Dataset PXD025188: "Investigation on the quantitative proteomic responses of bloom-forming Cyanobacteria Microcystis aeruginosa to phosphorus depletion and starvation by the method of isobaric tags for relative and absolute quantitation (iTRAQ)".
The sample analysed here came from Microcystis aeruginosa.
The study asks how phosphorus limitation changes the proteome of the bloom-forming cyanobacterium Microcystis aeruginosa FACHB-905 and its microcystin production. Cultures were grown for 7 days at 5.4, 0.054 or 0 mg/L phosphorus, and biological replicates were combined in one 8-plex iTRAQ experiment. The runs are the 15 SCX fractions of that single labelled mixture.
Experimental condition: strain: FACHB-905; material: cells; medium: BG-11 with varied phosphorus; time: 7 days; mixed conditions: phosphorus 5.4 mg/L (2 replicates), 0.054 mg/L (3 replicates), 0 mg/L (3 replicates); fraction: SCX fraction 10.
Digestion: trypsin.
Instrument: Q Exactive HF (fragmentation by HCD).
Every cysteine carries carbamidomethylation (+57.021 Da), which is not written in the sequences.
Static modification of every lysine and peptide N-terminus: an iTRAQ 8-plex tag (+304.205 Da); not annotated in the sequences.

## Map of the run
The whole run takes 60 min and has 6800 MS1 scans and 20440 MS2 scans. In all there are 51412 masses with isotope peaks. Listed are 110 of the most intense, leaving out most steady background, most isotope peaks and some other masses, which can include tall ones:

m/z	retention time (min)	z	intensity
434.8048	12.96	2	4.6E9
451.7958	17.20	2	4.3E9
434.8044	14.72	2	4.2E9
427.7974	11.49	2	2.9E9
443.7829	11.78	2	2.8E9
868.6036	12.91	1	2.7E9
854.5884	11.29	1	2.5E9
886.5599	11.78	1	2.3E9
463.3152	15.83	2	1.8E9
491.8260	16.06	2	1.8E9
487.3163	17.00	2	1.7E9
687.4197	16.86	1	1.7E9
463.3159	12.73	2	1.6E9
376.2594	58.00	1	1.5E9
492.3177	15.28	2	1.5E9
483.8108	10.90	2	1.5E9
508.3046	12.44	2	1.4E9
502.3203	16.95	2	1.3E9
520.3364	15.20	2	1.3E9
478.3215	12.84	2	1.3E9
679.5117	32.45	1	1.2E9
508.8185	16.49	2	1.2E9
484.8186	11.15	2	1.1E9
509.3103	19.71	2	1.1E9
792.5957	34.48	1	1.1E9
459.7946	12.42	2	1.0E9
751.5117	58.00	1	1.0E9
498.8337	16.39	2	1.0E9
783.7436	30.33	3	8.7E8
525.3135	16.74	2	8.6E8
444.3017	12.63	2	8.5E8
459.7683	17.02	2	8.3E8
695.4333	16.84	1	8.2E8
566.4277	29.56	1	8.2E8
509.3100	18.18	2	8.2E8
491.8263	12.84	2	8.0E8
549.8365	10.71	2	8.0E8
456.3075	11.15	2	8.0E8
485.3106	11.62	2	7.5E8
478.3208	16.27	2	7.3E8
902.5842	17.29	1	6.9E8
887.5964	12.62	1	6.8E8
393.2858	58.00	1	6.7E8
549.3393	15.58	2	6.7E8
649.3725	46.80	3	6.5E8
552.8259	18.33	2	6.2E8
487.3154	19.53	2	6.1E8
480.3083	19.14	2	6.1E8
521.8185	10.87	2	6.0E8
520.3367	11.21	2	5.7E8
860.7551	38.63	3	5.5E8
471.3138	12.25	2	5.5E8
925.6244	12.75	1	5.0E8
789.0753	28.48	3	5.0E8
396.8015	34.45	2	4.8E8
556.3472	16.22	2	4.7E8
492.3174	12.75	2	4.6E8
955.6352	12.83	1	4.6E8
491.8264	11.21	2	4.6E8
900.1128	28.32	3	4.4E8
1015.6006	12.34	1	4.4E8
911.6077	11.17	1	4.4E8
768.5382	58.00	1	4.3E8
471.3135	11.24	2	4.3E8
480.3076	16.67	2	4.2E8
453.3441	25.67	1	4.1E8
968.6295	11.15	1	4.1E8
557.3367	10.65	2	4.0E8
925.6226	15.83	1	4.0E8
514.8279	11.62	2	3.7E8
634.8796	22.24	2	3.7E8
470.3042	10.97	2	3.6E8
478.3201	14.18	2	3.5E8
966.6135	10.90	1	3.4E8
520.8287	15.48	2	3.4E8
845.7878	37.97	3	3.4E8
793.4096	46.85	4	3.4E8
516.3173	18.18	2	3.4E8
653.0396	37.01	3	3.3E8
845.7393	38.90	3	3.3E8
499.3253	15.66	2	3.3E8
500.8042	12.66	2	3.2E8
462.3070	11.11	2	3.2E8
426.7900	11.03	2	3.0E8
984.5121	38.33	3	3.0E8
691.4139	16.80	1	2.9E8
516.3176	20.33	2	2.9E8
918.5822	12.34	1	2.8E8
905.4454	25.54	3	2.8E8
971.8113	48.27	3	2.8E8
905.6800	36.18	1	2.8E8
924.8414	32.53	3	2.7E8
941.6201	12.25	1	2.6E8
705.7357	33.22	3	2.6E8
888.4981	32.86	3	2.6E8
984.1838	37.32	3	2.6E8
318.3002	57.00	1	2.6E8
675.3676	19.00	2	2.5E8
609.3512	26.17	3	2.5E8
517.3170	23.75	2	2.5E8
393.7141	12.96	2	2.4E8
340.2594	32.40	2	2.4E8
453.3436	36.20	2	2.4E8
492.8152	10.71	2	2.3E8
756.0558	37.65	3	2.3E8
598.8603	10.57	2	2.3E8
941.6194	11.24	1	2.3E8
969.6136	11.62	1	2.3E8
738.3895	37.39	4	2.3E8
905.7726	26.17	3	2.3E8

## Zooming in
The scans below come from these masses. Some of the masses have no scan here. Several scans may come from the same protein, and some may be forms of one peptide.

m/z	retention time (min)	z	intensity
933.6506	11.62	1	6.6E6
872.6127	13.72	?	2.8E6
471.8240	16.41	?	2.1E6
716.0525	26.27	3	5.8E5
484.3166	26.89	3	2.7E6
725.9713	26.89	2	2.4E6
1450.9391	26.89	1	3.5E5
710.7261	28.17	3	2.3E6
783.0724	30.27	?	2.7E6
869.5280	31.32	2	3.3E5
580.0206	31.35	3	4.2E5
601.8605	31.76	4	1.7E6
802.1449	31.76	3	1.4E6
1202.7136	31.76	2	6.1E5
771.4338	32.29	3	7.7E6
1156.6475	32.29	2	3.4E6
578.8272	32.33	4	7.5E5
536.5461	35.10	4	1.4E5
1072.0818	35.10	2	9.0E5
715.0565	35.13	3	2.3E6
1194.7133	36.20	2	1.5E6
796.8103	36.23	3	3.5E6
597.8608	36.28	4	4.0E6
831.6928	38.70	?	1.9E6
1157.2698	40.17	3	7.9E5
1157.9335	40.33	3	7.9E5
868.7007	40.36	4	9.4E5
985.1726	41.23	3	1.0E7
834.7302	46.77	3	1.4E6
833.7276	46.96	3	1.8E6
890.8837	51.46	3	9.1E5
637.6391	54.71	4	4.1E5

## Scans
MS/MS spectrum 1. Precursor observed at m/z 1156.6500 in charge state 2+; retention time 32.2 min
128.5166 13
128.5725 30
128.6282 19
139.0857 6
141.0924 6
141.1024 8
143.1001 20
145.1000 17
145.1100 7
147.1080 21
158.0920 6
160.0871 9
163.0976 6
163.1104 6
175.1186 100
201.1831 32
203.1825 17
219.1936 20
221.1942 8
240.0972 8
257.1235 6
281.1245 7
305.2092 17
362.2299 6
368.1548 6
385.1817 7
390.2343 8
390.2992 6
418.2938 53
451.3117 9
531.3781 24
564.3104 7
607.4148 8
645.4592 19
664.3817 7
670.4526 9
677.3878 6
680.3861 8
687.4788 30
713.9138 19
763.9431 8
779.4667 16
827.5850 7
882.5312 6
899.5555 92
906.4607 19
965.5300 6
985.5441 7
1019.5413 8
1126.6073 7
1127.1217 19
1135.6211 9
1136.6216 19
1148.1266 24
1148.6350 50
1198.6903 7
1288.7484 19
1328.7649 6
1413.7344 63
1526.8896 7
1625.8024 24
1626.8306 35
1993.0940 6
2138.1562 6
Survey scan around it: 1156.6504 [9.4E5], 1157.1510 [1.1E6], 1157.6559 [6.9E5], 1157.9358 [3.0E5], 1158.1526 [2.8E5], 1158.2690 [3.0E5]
Match: ILRPDLGEEVVQQQVER, 0.99
Source protein: Small ribosomal subunit protein bS6 (rpsF, B0JSQ9)
What each peak is: y1 175.1186 | y8 985.5441 | y12 1413.7344 | y14 1625.8024 | b1 418.2938 | b2 531.3781 | b3 687.4788 | b5 899.5555 | b8 1198.6903 | b9++ 664.3817 | b10++ 713.9138 | b16 2138.1562 | y1-NH3 158.0920 | b3-NH3 670.4526 | b5-NH3 882.5312 | a1 390.2992 | precursor-NH3++ 1148.1266 | internal QQ 257.1235 | internal QQQ 385.1817 | cleaved tag 305.2092 | precursor-NH3++ isotope 1148.6350

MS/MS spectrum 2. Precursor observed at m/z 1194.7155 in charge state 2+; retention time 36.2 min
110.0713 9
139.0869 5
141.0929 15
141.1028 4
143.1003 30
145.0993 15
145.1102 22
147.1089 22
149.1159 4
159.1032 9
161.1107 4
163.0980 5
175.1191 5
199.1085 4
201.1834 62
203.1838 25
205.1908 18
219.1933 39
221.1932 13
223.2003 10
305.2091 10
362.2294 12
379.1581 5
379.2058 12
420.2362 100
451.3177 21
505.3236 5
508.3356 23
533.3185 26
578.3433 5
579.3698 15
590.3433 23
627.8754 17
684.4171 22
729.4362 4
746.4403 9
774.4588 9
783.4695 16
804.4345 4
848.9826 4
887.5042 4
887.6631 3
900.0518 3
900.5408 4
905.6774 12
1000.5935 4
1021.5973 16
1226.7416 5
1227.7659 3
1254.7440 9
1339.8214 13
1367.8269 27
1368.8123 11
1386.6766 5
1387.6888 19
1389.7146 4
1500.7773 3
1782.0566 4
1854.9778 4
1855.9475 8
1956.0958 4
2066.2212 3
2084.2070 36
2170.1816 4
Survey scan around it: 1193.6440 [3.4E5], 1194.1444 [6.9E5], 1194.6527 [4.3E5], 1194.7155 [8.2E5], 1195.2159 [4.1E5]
Match: GIDRPAIGAVLPTMLAGK, 0.99
Source protein: Phosphate acyltransferase (plsX, B0JXE3)
What each peak is: y1 451.3177 | y2 508.3356 | y3 579.3698 | y7 1021.5973 | y15++ 900.0518 | b1 362.2294 | b3 590.3433 | b4 746.4403 | b9++ 578.3433 | b10 1254.7440 | b10++ 627.8754 | b11 1367.8269 | b11++ 684.4171 | b13++ 783.4695 | b14++ 848.9826 | y12-NH3++ 729.4362 | y15-NH3 1782.0566 | b13-H2O++ 774.4588 | a10 1226.7416 | cleaved tag 305.2091

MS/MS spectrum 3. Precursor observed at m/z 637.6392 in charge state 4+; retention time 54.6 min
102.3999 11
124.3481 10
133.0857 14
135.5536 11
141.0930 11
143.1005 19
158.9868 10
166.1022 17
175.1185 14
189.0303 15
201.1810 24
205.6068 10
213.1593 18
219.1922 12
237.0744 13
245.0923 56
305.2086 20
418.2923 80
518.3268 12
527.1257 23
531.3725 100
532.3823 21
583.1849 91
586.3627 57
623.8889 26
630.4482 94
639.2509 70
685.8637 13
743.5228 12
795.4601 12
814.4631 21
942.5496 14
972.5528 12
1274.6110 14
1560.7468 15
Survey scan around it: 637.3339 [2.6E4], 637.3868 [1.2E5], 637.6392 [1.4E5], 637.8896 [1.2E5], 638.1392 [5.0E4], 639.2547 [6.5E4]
Match: ILVIVDDIDKIDLAQVR as its M+1 isotope, 0.99
Source protein: AAA+ ATPase domain-containing protein (MAE_46660, B0JUP0)
What each peak is: y1 175.1185 | y5 586.3627 | y7 814.4631 | y8++ 623.8889 | y11++ 795.4601 | b1 418.2923 | b2 531.3725 | b3 630.4482 | b4 743.5228 | b12-NH3++ 972.5528 | internal LV 213.1593 | cleaved tag 305.2086

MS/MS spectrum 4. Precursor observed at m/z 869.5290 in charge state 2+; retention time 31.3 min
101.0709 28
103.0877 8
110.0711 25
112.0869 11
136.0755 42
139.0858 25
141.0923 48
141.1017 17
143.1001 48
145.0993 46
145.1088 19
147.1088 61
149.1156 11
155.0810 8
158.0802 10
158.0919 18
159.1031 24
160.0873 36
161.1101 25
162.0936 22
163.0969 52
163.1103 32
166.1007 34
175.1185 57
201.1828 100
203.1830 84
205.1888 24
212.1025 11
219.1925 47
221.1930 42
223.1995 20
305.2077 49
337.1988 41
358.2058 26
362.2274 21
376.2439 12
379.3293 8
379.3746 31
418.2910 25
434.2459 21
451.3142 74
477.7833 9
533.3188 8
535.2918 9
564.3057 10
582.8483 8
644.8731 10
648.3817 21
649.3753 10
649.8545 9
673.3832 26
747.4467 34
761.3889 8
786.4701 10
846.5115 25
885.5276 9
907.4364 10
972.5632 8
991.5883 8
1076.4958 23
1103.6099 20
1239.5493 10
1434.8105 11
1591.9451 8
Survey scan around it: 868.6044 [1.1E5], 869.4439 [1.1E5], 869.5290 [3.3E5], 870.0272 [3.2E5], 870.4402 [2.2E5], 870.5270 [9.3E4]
Match: ETLVVQELAK, 0.90
Source protein: Trigger factor (tig, B0JL93)
What each peak is: y1 451.3142 | y6 991.5883 | b1 434.2459 | b2 535.2918 | b3 648.3817 | b4 747.4467 | b5 846.5115 | b7 1103.6099 | imm(Q) 101.0709 | cleaved tag 305.2077

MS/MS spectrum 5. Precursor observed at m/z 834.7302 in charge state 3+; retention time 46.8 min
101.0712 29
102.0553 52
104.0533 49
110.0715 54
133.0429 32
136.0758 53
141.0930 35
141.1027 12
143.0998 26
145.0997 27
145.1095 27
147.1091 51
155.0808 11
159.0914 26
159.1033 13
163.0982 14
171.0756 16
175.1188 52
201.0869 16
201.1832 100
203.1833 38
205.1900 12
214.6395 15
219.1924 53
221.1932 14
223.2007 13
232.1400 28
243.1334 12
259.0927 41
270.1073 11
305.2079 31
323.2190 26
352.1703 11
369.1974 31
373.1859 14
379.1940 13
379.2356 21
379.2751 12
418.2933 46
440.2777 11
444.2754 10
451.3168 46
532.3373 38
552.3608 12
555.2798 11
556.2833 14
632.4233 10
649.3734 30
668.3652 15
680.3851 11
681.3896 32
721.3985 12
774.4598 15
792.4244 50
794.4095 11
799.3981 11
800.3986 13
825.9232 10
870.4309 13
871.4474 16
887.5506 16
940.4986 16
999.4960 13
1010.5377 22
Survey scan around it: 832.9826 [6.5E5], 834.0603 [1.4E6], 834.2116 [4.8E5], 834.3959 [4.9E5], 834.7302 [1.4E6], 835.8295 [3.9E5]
Match: INMEFAEACMQAMLWHGR as its M+3 isotope, 0.95 or INMEFAEACMQ[+0.9840]AMLWHGR as its M+2 isotope, 0.05
The 1 Da shift has two readings: isotope or deamidation.
Source protein: CO2-hydration protein (cupA, B0JV04)
What each peak is (best match): y1 175.1188 | y2 232.1400 | y3 369.1974 | y4 555.2798 | y5 668.3652 | y6 799.3981 | y7 870.4309 | b1 418.2933 | b2 532.3373 | b4 792.4244 | b6 1010.5377 | y3-NH3 352.1703 | imm(Q) 101.0712 | imm(E) 102.0553 | imm(M) 104.0533 | imm(H) 110.0715 | imm(C(cam)) 133.0429 | imm(W) 159.0914 | y4 isotope 556.2833 | y6 isotope 800.3986

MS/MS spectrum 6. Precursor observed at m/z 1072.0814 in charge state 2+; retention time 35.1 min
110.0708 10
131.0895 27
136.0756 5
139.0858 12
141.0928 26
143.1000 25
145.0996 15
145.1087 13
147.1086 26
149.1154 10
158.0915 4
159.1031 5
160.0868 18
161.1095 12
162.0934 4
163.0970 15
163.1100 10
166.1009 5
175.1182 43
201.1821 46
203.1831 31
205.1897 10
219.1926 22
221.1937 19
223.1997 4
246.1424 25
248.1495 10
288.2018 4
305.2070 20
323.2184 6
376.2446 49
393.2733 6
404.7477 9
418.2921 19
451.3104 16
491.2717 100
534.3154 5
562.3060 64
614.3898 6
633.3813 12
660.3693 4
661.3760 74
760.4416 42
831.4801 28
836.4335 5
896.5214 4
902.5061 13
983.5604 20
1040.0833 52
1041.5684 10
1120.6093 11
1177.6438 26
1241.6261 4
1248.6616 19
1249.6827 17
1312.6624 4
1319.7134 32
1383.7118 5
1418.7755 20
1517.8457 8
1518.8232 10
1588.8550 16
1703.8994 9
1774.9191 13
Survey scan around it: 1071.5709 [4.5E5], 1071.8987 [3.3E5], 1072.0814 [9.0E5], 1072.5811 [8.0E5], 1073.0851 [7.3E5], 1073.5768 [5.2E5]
Match: ADAVVSAGHSGAAMAAALLR, 0.70 or ADAVVASGHSGAAMAAALLR, 0.20
The order of two neighbouring residues is in doubt.
Source protein: Phosphate acyltransferase (plsX, B0JXE3), if the peptide is right
What each peak is (best match): y1 175.1182 | y2 288.2018 | y6 614.3898 | y15 1383.7118 | b1 376.2446 | b2 491.2717 | b3 562.3060 | b4 661.3760 | b5 760.4416 | b16++ 836.4335 | y1-NH3 158.0915 | a3 534.3154 | a4 633.3813 | imm(H) 110.0708 | cleaved tag 305.2070

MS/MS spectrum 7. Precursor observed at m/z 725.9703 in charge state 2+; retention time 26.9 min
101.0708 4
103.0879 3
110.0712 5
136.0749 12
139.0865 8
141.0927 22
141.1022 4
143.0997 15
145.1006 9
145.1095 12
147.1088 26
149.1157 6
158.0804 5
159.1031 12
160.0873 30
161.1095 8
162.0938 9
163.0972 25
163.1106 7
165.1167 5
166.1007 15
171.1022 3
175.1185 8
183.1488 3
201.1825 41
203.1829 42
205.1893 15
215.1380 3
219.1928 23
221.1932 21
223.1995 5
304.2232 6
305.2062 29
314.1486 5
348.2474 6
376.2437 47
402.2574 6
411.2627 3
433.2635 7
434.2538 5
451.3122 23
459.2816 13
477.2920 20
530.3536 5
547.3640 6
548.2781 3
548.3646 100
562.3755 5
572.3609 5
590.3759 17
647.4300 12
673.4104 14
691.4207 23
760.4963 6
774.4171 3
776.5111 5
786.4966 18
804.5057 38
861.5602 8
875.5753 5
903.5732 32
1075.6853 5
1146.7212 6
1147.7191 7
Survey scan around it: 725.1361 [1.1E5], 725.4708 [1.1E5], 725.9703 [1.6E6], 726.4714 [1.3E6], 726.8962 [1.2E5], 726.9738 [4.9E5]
Match: ATITLVPK, 0.99
Source protein: Trigger factor (tig, B0JL93)
What each peak is: y1 451.3122 | y2 548.3646 | y3 647.4300 | y5 861.5602 | y7 1075.6853 | b1 376.2437 | b2 477.2920 | b3 590.3759 | b4 691.4207 | b5 804.5057 | b6 903.5732 | y2-H2O 530.3536 | b2-H2O 459.2816 | b3-H2O 572.3609 | b4-H2O 673.4104 | b5-H2O 786.4966 | a1 348.2474 | a3 562.3755 | a5 776.5111 | a6 875.5753 | internal TI 215.1380 | cleaved tag 305.2062

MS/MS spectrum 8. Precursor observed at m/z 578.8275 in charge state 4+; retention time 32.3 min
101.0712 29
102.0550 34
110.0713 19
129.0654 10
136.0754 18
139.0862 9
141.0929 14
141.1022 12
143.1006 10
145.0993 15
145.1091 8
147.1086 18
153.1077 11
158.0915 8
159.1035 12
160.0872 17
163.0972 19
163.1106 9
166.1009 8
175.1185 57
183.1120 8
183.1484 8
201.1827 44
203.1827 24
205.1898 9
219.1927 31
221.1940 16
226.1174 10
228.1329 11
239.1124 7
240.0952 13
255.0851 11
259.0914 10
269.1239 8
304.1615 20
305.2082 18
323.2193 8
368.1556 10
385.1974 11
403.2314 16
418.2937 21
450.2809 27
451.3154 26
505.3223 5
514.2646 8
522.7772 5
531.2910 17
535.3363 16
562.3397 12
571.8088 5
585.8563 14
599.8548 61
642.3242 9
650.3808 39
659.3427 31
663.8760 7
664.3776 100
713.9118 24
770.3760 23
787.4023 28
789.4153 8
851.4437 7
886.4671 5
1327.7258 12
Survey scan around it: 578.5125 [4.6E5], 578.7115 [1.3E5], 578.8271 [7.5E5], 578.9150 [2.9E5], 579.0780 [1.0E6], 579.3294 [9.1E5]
Same neutral mass as scan 1, at another charge and at about the same time. Shared peaks include that scan's b1, b9++, b10++ and y1.
Match: ILRPDLGEEVVQQQVER, 0.99
Source protein: Small ribosomal subunit protein bS6 (rpsF, B0JSQ9)
What each peak is: y1 175.1185 | y2 304.1615 | y3 403.2314 | y4 531.2910 | y5 659.3427 | y6 787.4023 | y7 886.4671 | b1 418.2937 | b5++ 450.2809 | b7++ 535.3363 | b8++ 599.8548 | b9 1327.7258 | b9++ 664.3776 | b10++ 713.9118 | y1-NH3 158.0915 | y4-NH3 514.2646 | y5-NH3 642.3242 | y6-NH3 770.3760 | y6-H2O++ 385.1974 | internal VQ 228.1329 | internal EE 259.0914 | imm(Q) 101.0712 | imm(E) 102.0550

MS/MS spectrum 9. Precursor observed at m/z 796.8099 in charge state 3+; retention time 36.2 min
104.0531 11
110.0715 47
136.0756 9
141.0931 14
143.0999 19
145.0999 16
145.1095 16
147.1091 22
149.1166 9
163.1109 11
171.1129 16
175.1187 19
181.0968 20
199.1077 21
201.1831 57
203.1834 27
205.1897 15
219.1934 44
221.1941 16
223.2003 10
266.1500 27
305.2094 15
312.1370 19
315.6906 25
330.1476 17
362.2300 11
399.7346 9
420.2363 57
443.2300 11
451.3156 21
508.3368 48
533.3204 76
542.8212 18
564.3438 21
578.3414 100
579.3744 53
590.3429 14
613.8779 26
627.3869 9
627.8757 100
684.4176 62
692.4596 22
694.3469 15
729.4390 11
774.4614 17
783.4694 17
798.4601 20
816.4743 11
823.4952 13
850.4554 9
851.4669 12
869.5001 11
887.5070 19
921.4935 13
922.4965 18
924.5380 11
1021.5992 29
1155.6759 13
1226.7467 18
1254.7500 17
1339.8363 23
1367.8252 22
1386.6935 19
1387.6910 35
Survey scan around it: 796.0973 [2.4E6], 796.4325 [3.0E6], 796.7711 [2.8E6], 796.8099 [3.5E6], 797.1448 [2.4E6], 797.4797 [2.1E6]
Same neutral mass as scan 2, in a different charge state and at about the same time. Recurring here: scan 2's b10++, b11, b11++, b13++, y1, y2, y3 and y7.
Match: GIDRPAIGAVLPTMLAGK, 0.99
Source protein: Phosphate acyltransferase (plsX, B0JXE3)
What each peak is: y1 451.3156 | y2 508.3368 | y3 579.3744 | y4 692.4596 | y5 823.4952 | y6 924.5380 | y7 1021.5992 | b1 362.2300 | b3 590.3429 | b8++ 542.8212 | b9 1155.6759 | b9++ 578.3414 | b10 1254.7500 | b10++ 627.8757 | b11 1367.8252 | b11++ 684.4176 | b13++ 783.4694 | y12-NH3++ 729.4390 | b13-H2O++ 774.4614 | a10 1226.7467 | a11 1339.8363 | internal PTM-H2O 312.1370 | internal PTM 330.1476 | internal LPTM 443.2300 | imm(M) 104.0531 | cleaved tag 305.2094

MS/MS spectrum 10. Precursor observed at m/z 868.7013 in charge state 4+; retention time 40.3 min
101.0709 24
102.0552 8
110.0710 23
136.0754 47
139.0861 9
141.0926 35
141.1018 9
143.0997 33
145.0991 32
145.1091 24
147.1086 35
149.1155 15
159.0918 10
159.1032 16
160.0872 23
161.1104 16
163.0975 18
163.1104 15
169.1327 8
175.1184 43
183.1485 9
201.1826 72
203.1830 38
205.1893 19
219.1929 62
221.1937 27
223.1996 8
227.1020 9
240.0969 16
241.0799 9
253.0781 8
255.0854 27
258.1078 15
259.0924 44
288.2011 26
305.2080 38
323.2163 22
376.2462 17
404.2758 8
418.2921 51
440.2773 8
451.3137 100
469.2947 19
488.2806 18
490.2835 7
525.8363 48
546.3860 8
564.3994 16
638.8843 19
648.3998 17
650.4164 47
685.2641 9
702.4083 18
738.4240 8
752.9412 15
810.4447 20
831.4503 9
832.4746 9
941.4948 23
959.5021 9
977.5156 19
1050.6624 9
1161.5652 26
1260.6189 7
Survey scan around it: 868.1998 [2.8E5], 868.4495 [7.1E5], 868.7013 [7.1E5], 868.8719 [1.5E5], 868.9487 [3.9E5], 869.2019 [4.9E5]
Match: AKELPELDDDFAQEVSDQETIAELR as its M+2 isotope, 0.98
Source protein: Trigger factor (tig, B0JL93)
What each peak is: y1 175.1184 | y2 288.2011 | y4 488.2806 | y6 702.4083 | y7 831.4503 | y8 959.5021 | y10 1161.5652 | y11 1260.6189 | b1 376.2462 | b3++ 469.2947 | b4 1050.6624 | b4++ 525.8363 | b6++ 638.8843 | b8++ 752.9412 | b9++ 810.4447 | b11++ 941.4948 | internal PELDDD 685.2641 | imm(Q) 101.0709 | imm(E) 102.0552 | cleaved tag 305.2080

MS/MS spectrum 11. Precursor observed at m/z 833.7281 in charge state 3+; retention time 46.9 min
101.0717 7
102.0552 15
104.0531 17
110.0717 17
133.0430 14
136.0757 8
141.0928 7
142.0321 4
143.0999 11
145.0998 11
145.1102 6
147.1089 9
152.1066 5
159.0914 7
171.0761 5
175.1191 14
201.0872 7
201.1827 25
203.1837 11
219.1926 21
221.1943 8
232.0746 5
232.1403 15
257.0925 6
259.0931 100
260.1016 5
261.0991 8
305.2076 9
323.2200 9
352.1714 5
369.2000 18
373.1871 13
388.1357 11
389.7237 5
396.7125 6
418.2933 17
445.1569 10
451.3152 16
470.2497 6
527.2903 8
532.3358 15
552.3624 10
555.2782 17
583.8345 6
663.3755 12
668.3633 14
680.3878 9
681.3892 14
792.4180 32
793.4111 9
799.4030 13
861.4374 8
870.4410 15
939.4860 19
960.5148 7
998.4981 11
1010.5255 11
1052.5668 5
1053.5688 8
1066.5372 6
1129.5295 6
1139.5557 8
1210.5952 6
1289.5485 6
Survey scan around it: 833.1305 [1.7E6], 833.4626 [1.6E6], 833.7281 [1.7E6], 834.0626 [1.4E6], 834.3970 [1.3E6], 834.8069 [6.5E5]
Match: INMEFAEACMQAMLWHGR, 0.99
Source protein: CO2-hydration protein (cupA, B0JV04)
What each peak is: y1 175.1191 | y2 232.1403 | y3 369.2000 | y4 555.2782 | y5 668.3633 | y6 799.4030 | y7 870.4410 | y8 998.4981 | y9 1129.5295 | y10 1289.5485 | b1 418.2933 | b2 532.3358 | b3 663.3755 | b4 792.4180 | b5 939.4860 | b6 1010.5255 | b7 1139.5557 | b8 1210.5952 | y3-NH3 352.1714 | imm(Q) 101.0717 | imm(E) 102.0552 | imm(M) 104.0531 | imm(H) 110.0717 | imm(C(cam)) 133.0430 | imm(W) 159.0914

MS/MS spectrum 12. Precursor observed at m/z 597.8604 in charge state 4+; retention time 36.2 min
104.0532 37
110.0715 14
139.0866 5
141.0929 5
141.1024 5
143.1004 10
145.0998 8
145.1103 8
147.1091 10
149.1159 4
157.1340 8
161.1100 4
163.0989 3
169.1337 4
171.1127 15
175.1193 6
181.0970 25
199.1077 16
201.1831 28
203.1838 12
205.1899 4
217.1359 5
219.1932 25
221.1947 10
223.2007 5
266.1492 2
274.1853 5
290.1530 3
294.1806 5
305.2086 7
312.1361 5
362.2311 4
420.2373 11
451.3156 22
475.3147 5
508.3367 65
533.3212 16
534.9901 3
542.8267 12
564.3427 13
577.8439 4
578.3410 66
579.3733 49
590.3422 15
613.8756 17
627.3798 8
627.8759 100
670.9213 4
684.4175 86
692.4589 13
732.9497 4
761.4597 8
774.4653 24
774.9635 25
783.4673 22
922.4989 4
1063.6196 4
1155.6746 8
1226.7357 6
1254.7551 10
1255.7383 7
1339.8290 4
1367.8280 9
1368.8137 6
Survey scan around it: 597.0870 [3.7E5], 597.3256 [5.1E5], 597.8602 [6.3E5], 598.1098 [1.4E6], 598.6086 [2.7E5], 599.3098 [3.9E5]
The same neutral mass as scan 2, in a different charge state and at about the same time. Shared peaks include scan 2's b10, b10++, b11, b11++, b13++, y1, y2 and y3.
Match: GIDRPAIGAVLPTMLAGK, 0.99
Source protein: Phosphate acyltransferase (plsX, B0JXE3)
What each peak is: y1 451.3156 | y2 508.3367 | y3 579.3733 | y4 692.4589 | b1 362.2311 | b2 475.3147 | b3 590.3422 | b8++ 542.8267 | b9 1155.6746 | b9++ 578.3410 | b10 1254.7551 | b10++ 627.8759 | b11 1367.8280 | b11++ 684.4175 | b12++ 732.9497 | b13++ 783.4673 | b13-H2O++ 774.4653 | b13-NH3++ 774.9635 | a11 1339.8290 | internal IG 171.1127 | internal PT-H2O 181.0970 | internal PT 199.1077 | imm(M) 104.0532

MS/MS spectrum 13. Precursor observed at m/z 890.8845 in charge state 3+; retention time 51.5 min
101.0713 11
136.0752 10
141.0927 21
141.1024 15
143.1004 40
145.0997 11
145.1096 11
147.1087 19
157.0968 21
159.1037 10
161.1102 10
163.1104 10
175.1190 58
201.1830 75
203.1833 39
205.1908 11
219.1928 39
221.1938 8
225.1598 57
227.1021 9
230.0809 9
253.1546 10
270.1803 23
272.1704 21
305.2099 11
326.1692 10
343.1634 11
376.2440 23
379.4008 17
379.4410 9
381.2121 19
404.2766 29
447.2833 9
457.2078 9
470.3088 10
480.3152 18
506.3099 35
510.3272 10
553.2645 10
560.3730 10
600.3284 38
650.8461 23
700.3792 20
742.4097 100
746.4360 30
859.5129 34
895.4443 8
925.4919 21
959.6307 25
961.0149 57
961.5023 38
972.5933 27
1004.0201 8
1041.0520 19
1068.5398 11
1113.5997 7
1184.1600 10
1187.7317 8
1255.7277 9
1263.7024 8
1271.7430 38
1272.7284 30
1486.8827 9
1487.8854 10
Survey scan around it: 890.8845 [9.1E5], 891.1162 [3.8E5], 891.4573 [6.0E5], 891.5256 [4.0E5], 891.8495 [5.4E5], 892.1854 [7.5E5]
Match: VGVADLILVGEIIDGKPVVR, 0.99
Source protein: Ribose-5-phosphate isomerase A (rpiA, B0JM55)
What each peak is: y1 175.1190 | y4 470.3088 | y6 959.6307 | y6++ 480.3152 | y8 1187.7317 | y11 1486.8827 | b1 404.2766 | b3 560.3730 | b5 746.4360 | b6 859.5129 | b7 972.5933 | cleaved tag 305.2099 | y11 isotope 1487.8854

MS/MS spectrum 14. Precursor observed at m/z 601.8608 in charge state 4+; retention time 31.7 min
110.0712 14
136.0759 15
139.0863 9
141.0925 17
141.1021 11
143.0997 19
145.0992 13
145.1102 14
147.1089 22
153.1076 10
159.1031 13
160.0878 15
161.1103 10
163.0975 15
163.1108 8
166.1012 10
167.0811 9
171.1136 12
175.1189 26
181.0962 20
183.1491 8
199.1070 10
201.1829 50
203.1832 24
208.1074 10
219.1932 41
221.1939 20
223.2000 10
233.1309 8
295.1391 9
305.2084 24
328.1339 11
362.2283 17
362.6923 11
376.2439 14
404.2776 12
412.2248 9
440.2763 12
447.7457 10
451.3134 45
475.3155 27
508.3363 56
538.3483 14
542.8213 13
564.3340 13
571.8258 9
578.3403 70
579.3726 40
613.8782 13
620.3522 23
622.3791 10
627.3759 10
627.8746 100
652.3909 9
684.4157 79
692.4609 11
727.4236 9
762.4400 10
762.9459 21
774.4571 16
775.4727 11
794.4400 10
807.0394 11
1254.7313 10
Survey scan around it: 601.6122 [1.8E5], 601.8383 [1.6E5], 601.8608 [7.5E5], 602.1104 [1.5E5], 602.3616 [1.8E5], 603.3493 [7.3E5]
Compared with scan 2, this peptide measures about 16.00 Da heavier. Recurring here: scan 2's b1, b9++, b10, b10++, b11++, y1, y2 and y3.
Match: GIDRPAIGAVLPTM[+15.9949]LAGK, 0.99
Source protein: Phosphate acyltransferase (plsX, B0JXE3)
What each peak is: y1 451.3134 | y2 508.3363 | y3 579.3726 | y4 692.4609 | b1 362.2283 | b2 475.3155 | b8++ 542.8213 | b9++ 578.3403 | b10 1254.7313 | b10++ 627.8746 | b11++ 684.4157 | b13-H2O++ 774.4571 | internal IG 171.1136 | internal PT-H2O 181.0962 | internal PT 199.1070 | cleaved tag 305.2084

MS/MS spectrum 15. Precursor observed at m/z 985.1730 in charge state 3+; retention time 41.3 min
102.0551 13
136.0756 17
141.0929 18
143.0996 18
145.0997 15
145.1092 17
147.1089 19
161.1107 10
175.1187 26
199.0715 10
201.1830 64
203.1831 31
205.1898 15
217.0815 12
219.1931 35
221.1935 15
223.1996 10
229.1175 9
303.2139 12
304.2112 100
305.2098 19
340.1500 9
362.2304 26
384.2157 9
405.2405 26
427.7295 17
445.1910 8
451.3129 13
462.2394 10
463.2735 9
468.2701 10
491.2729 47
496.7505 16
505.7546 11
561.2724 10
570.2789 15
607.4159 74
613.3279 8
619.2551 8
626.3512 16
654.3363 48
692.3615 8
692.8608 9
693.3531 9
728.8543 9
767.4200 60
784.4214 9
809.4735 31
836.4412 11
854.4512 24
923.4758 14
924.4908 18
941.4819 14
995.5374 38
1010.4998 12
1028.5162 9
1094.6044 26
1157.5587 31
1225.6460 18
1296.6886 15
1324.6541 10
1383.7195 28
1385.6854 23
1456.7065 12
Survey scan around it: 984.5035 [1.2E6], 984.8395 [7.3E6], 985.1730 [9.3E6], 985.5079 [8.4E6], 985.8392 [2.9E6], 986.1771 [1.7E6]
Match: unknown

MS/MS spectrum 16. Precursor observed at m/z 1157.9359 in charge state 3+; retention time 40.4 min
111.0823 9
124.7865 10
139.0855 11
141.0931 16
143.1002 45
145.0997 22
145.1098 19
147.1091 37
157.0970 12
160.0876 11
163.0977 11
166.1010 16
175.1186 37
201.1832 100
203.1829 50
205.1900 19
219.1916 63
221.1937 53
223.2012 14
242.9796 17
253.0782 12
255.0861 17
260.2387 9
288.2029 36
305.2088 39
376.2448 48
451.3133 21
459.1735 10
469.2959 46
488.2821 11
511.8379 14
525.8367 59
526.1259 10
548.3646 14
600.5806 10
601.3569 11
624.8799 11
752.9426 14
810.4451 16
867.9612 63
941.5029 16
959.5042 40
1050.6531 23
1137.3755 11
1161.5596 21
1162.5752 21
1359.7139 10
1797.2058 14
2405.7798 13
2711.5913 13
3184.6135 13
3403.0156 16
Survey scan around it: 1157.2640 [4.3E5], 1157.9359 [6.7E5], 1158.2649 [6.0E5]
Match: AKELPELDDDFAQEVSDQETIAELR as its M+2 isotope, 0.98
Source protein: Trigger factor (tig, B0JL93)
What each peak is: y1 175.1186 | y2 288.2029 | y4 488.2821 | y5 601.3569 | y8 959.5042 | y10 1161.5596 | b1 376.2448 | b3++ 469.2959 | b4 1050.6531 | b4++ 525.8367 | b8++ 752.9426 | b9++ 810.4451 | b10++ 867.9612 | b11++ 941.5029 | cleaved tag 305.2088

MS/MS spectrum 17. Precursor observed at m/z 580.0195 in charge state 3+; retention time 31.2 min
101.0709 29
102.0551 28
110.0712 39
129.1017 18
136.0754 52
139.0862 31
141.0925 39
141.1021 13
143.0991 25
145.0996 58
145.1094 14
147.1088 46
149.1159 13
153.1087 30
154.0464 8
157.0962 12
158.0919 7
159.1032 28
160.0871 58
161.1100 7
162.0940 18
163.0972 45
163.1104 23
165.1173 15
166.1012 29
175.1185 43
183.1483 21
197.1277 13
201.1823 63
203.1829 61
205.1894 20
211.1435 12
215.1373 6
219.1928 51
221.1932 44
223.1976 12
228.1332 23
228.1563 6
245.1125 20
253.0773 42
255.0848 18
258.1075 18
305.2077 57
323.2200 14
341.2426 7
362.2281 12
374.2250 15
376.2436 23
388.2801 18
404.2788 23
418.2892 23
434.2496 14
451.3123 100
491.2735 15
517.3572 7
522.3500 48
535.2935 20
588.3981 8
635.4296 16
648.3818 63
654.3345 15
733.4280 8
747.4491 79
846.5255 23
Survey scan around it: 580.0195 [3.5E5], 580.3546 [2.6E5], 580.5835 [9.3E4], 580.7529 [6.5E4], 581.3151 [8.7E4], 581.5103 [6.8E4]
Same neutral mass as scan 4, at another charge and at about the same time. Shared peaks include that scan's b1, b2, b3, b4, b5 and y1.
Match: ETLVVQELAK, 0.99
Source protein: Trigger factor (tig, B0JL93)
What each peak is: y1 451.3123 | y2 522.3500 | y3 635.4296 | b1 434.2496 | b2 535.2935 | b3 648.3818 | b4 747.4491 | b5 846.5255 | y4-NH3++ 374.2250 | imm(Q) 101.0709 | imm(E) 102.0551 | cleaved tag 305.2077

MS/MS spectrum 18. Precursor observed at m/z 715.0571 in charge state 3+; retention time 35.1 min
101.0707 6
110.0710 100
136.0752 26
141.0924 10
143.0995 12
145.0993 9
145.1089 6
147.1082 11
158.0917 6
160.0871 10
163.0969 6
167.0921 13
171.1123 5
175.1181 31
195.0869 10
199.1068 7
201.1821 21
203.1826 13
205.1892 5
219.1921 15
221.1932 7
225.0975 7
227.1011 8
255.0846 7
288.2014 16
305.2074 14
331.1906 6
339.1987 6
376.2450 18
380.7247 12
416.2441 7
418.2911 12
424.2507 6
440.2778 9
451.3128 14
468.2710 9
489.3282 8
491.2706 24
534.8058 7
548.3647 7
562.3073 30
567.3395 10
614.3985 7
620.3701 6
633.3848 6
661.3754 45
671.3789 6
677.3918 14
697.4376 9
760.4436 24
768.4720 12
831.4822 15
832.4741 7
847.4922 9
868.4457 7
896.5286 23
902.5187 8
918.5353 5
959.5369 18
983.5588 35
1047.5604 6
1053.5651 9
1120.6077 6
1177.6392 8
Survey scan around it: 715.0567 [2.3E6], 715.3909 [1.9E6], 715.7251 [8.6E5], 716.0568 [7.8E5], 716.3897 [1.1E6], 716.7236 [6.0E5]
Match: ADAVVSAGHSGAAMAAALLR, 0.99
Source protein: Phosphate acyltransferase (plsX, B0JXE3)
What each peak is: y1 175.1181 | y2 288.2014 | y6 614.3985 | b1 376.2450 | b2 491.2706 | b3 562.3073 | b4 661.3754 | b5 760.4436 | b6 847.4922 | b7 918.5353 | y1-NH3 158.0917 | a4 633.3848 | imm(H) 110.0710

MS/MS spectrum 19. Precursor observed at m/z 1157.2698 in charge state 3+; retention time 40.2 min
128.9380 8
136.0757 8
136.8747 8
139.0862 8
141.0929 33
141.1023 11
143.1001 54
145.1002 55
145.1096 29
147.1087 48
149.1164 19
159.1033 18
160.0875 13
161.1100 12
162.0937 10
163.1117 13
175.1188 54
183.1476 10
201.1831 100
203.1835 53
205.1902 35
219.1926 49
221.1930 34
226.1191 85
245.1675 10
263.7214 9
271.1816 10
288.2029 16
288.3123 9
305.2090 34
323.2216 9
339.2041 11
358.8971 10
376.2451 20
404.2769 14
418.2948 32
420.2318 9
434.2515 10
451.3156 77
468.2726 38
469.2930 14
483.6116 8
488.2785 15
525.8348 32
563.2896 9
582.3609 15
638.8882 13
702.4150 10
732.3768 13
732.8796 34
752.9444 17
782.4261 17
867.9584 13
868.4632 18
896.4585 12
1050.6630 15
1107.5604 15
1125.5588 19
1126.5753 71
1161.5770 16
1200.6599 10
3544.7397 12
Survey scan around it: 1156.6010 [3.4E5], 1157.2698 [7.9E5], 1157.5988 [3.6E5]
Match: AKELPELDDDFAQEVSDQETIAELR, 0.90
Source protein: Trigger factor (tig, B0JL93)
What each peak is: y1 175.1188 | y2 288.2029 | y4 488.2785 | y6 702.4150 | y10 1161.5770 | b1 376.2451 | b3++ 469.2930 | b4 1050.6630 | b4++ 525.8348 | b6++ 638.8882 | b8++ 752.9444 | b10++ 867.9584 | y2-NH3 271.1816 | cleaved tag 305.2090 | b10++ isotope 868.4632

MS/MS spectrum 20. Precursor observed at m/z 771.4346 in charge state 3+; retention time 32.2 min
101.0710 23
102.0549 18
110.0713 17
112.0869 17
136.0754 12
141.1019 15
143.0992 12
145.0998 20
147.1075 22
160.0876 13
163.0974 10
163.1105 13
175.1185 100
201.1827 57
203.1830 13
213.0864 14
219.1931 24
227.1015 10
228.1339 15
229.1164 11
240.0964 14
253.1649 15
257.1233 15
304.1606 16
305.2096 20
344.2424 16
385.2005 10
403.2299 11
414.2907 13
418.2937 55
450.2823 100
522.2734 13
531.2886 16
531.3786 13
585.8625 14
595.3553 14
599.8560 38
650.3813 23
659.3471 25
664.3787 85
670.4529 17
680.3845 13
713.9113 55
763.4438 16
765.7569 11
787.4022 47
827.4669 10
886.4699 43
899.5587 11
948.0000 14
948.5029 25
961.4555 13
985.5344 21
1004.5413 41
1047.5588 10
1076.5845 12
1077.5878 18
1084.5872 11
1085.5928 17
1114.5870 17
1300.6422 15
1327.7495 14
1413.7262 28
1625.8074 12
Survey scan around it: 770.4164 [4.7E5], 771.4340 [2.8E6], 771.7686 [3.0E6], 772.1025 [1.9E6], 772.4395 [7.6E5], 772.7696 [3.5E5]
Same neutral mass as scan 8, in a different charge state and at about the same time. The peaks in common include scan 8's b10++, y1, y2, y3, y4, y5, y6 and y7.
Match: ILRPDLGEEVVQQQVER, 0.99
Source protein: Small ribosomal subunit protein bS6 (rpsF, B0JSQ9)
What each peak is: y1 175.1185 | y2 304.1606 | y3 403.2299 | y4 531.2886 | y5 659.3471 | y6 787.4022 | y7 886.4699 | y8 985.5344 | y9 1114.5870 | y11 1300.6422 | y12 1413.7262 | y14 1625.8074 | y16++ 948.0000 | b1 418.2937 | b2 531.3786 | b3++ 344.2424 | b5 899.5587 | b5++ 450.2823 | b8++ 599.8560 | b9 1327.7495 | b9++ 664.3787 | b10++ 713.9113 | b11++ 763.4438 | b12++ 827.4669 | y6-H2O++ 385.2005 | b3-NH3 670.4529 | precursor-NH3+++ 765.7569 | internal PD 213.0864 | internal VQ 228.1339 | internal DL 229.1164 | internal QQ 257.1233 | imm(Q) 101.0710 | imm(E) 102.0549 | imm(R-NH3) 112.0869 | cleaved tag 305.2096 | y16++ isotope 948.5029

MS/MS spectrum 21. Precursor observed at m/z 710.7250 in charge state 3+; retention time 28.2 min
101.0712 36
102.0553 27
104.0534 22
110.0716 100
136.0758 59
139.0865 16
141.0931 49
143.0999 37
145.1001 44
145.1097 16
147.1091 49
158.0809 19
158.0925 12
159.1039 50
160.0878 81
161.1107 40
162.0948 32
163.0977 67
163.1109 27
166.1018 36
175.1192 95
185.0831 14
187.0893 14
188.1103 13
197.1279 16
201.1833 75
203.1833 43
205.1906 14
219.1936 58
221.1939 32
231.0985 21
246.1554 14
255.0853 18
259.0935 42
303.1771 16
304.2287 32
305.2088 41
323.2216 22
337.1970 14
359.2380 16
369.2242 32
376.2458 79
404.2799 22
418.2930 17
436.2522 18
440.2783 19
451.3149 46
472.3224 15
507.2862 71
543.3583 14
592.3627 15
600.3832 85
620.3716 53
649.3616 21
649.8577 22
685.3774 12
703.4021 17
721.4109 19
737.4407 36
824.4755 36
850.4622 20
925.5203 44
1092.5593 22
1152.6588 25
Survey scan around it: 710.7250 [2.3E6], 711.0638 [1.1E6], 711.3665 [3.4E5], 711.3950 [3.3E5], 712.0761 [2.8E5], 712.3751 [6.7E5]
Match: AMITEQGGLTSHGAILAR, 0.99
Source protein: Phosphoenolpyruvate synthase (MAE_17590, B0JWA1)
What each peak is: y1 175.1192 | y2 246.1554 | y3 359.2380 | y4 472.3224 | y5 543.3583 | y6 600.3832 | y7 737.4407 | y7++ 369.2242 | y8 824.4755 | y9 925.5203 | y12 1152.6588 | b1 376.2458 | b2 507.2862 | b3 620.3716 | b4 721.4109 | b5 850.4622 | b8 1092.5593 | y1-NH3 158.0925 | b4-H2O 703.4021 | imm(Q) 101.0712 | imm(E) 102.0553 | imm(M) 104.0534 | imm(H) 110.0716

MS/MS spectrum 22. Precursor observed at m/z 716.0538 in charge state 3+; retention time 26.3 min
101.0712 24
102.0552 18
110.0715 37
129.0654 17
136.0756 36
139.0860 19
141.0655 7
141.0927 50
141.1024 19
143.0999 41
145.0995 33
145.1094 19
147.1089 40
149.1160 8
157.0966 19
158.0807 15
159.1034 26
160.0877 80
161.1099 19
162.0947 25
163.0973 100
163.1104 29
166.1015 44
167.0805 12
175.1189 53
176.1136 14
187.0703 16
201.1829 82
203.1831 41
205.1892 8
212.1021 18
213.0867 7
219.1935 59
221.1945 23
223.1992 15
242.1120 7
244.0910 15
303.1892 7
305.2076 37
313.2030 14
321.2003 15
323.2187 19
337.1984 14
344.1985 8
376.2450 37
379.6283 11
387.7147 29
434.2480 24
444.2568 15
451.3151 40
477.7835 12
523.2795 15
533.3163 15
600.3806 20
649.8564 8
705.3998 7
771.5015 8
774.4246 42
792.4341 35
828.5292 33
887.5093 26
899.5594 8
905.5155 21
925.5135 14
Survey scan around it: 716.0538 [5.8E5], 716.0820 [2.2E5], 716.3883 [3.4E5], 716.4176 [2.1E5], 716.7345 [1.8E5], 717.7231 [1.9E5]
Relative to scan 21, this peptide measures about 15.99 Da heavier. The peaks in common include scan 21's b1, y1, y6 and y9. Shifted by that mass: scan 21's b2 to 523.2795.
Match: AM[+15.9949]ITEQGGLTSHGAILAR, 0.90
Source protein: Phosphoenolpyruvate synthase (MAE_17590, B0JWA1)
What each peak is: y1 175.1189 | y6 600.3806 | y9 925.5135 | b1 376.2450 | b2 523.2795 | imm(Q) 101.0712 | imm(E) 102.0552 | imm(H) 110.0715 | cleaved tag 305.2076

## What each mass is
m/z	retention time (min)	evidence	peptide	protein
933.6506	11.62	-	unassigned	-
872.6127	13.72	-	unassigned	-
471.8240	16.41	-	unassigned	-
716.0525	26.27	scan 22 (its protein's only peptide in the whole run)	AM[+15.9949]ITEQGGLTSHGAILAR	Phosphoenolpyruvate synthase (B0JWA1) (rests on one peptide)
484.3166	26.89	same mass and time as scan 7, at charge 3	ATITLVPK	tig
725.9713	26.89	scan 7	ATITLVPK	tig
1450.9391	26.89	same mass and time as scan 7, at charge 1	ATITLVPK	tig
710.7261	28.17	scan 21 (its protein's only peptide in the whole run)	AMITEQGGLTSHGAILAR	Phosphoenolpyruvate synthase (B0JWA1) (rests on one peptide)
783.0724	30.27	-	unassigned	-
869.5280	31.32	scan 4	ETLVVQELAK	tig
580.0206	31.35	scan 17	ETLVVQELAK	tig
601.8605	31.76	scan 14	GIDRPAIGAVLPTM[+15.9949]LAGK	plsX
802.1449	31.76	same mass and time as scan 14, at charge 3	GIDRPAIGAVLPTM[+15.9949]LAGK	plsX
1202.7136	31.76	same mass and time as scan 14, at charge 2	GIDRPAIGAVLPTM[+15.9949]LAGK	plsX
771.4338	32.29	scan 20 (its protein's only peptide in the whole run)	ILRPDLGEEVVQQQVER	rpsF (rests on one peptide)
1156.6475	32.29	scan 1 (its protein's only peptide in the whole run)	ILRPDLGEEVVQQQVER	rpsF (rests on one peptide)
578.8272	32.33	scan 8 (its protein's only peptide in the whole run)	ILRPDLGEEVVQQQVER	rpsF (rests on one peptide)
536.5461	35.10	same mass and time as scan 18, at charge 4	ADAVVSAGHSGAAMAAALLR	plsX
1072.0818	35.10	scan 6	ADAVVSAGHSGAAMAAALLR (uncertain)	plsX, if the peptide is right
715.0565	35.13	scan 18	ADAVVSAGHSGAAMAAALLR	plsX
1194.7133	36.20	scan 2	GIDRPAIGAVLPTMLAGK	plsX
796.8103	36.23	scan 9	GIDRPAIGAVLPTMLAGK	plsX
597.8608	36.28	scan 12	GIDRPAIGAVLPTMLAGK	plsX
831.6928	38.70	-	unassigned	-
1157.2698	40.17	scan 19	AKELPELDDDFAQEVSDQETIAELR	tig
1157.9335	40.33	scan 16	AKELPELDDDFAQEVSDQETIAELR as its M+2 isotope	tig
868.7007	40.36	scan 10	AKELPELDDDFAQEVSDQETIAELR as its M+2 isotope	tig
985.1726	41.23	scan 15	unassigned	-
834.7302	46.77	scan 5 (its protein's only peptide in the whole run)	INMEFAEACMQAMLWHGR as its M+3 isotope	cupA (rests on one peptide)
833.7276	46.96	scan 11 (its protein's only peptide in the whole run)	INMEFAEACMQAMLWHGR	cupA (rests on one peptide)
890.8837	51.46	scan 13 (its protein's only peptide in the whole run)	VGVADLILVGEIIDGKPVVR	rpiA (rests on one peptide)
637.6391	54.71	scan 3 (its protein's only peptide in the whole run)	ILVIVDDIDKIDLAQVR as its M+1 isotope	AAA+ ATPase domain-containing protein (B0JUP0) (rests on one peptide)

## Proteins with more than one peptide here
- Scans 2, 9, 12, 14 and 18: 2 peptides of Phosphate acyltransferase (plsX, B0JXE3). These scans cover residues 86-105 and 111-128 of its 336 residues. Scan 6 may belong here too.
- Scans 4, 7, 10, 16, 17 and 19: 3 peptides of Trigger factor (tig, B0JL93). These scans cover residues 252-276, 364-373 and 426-433 of its 464 residues.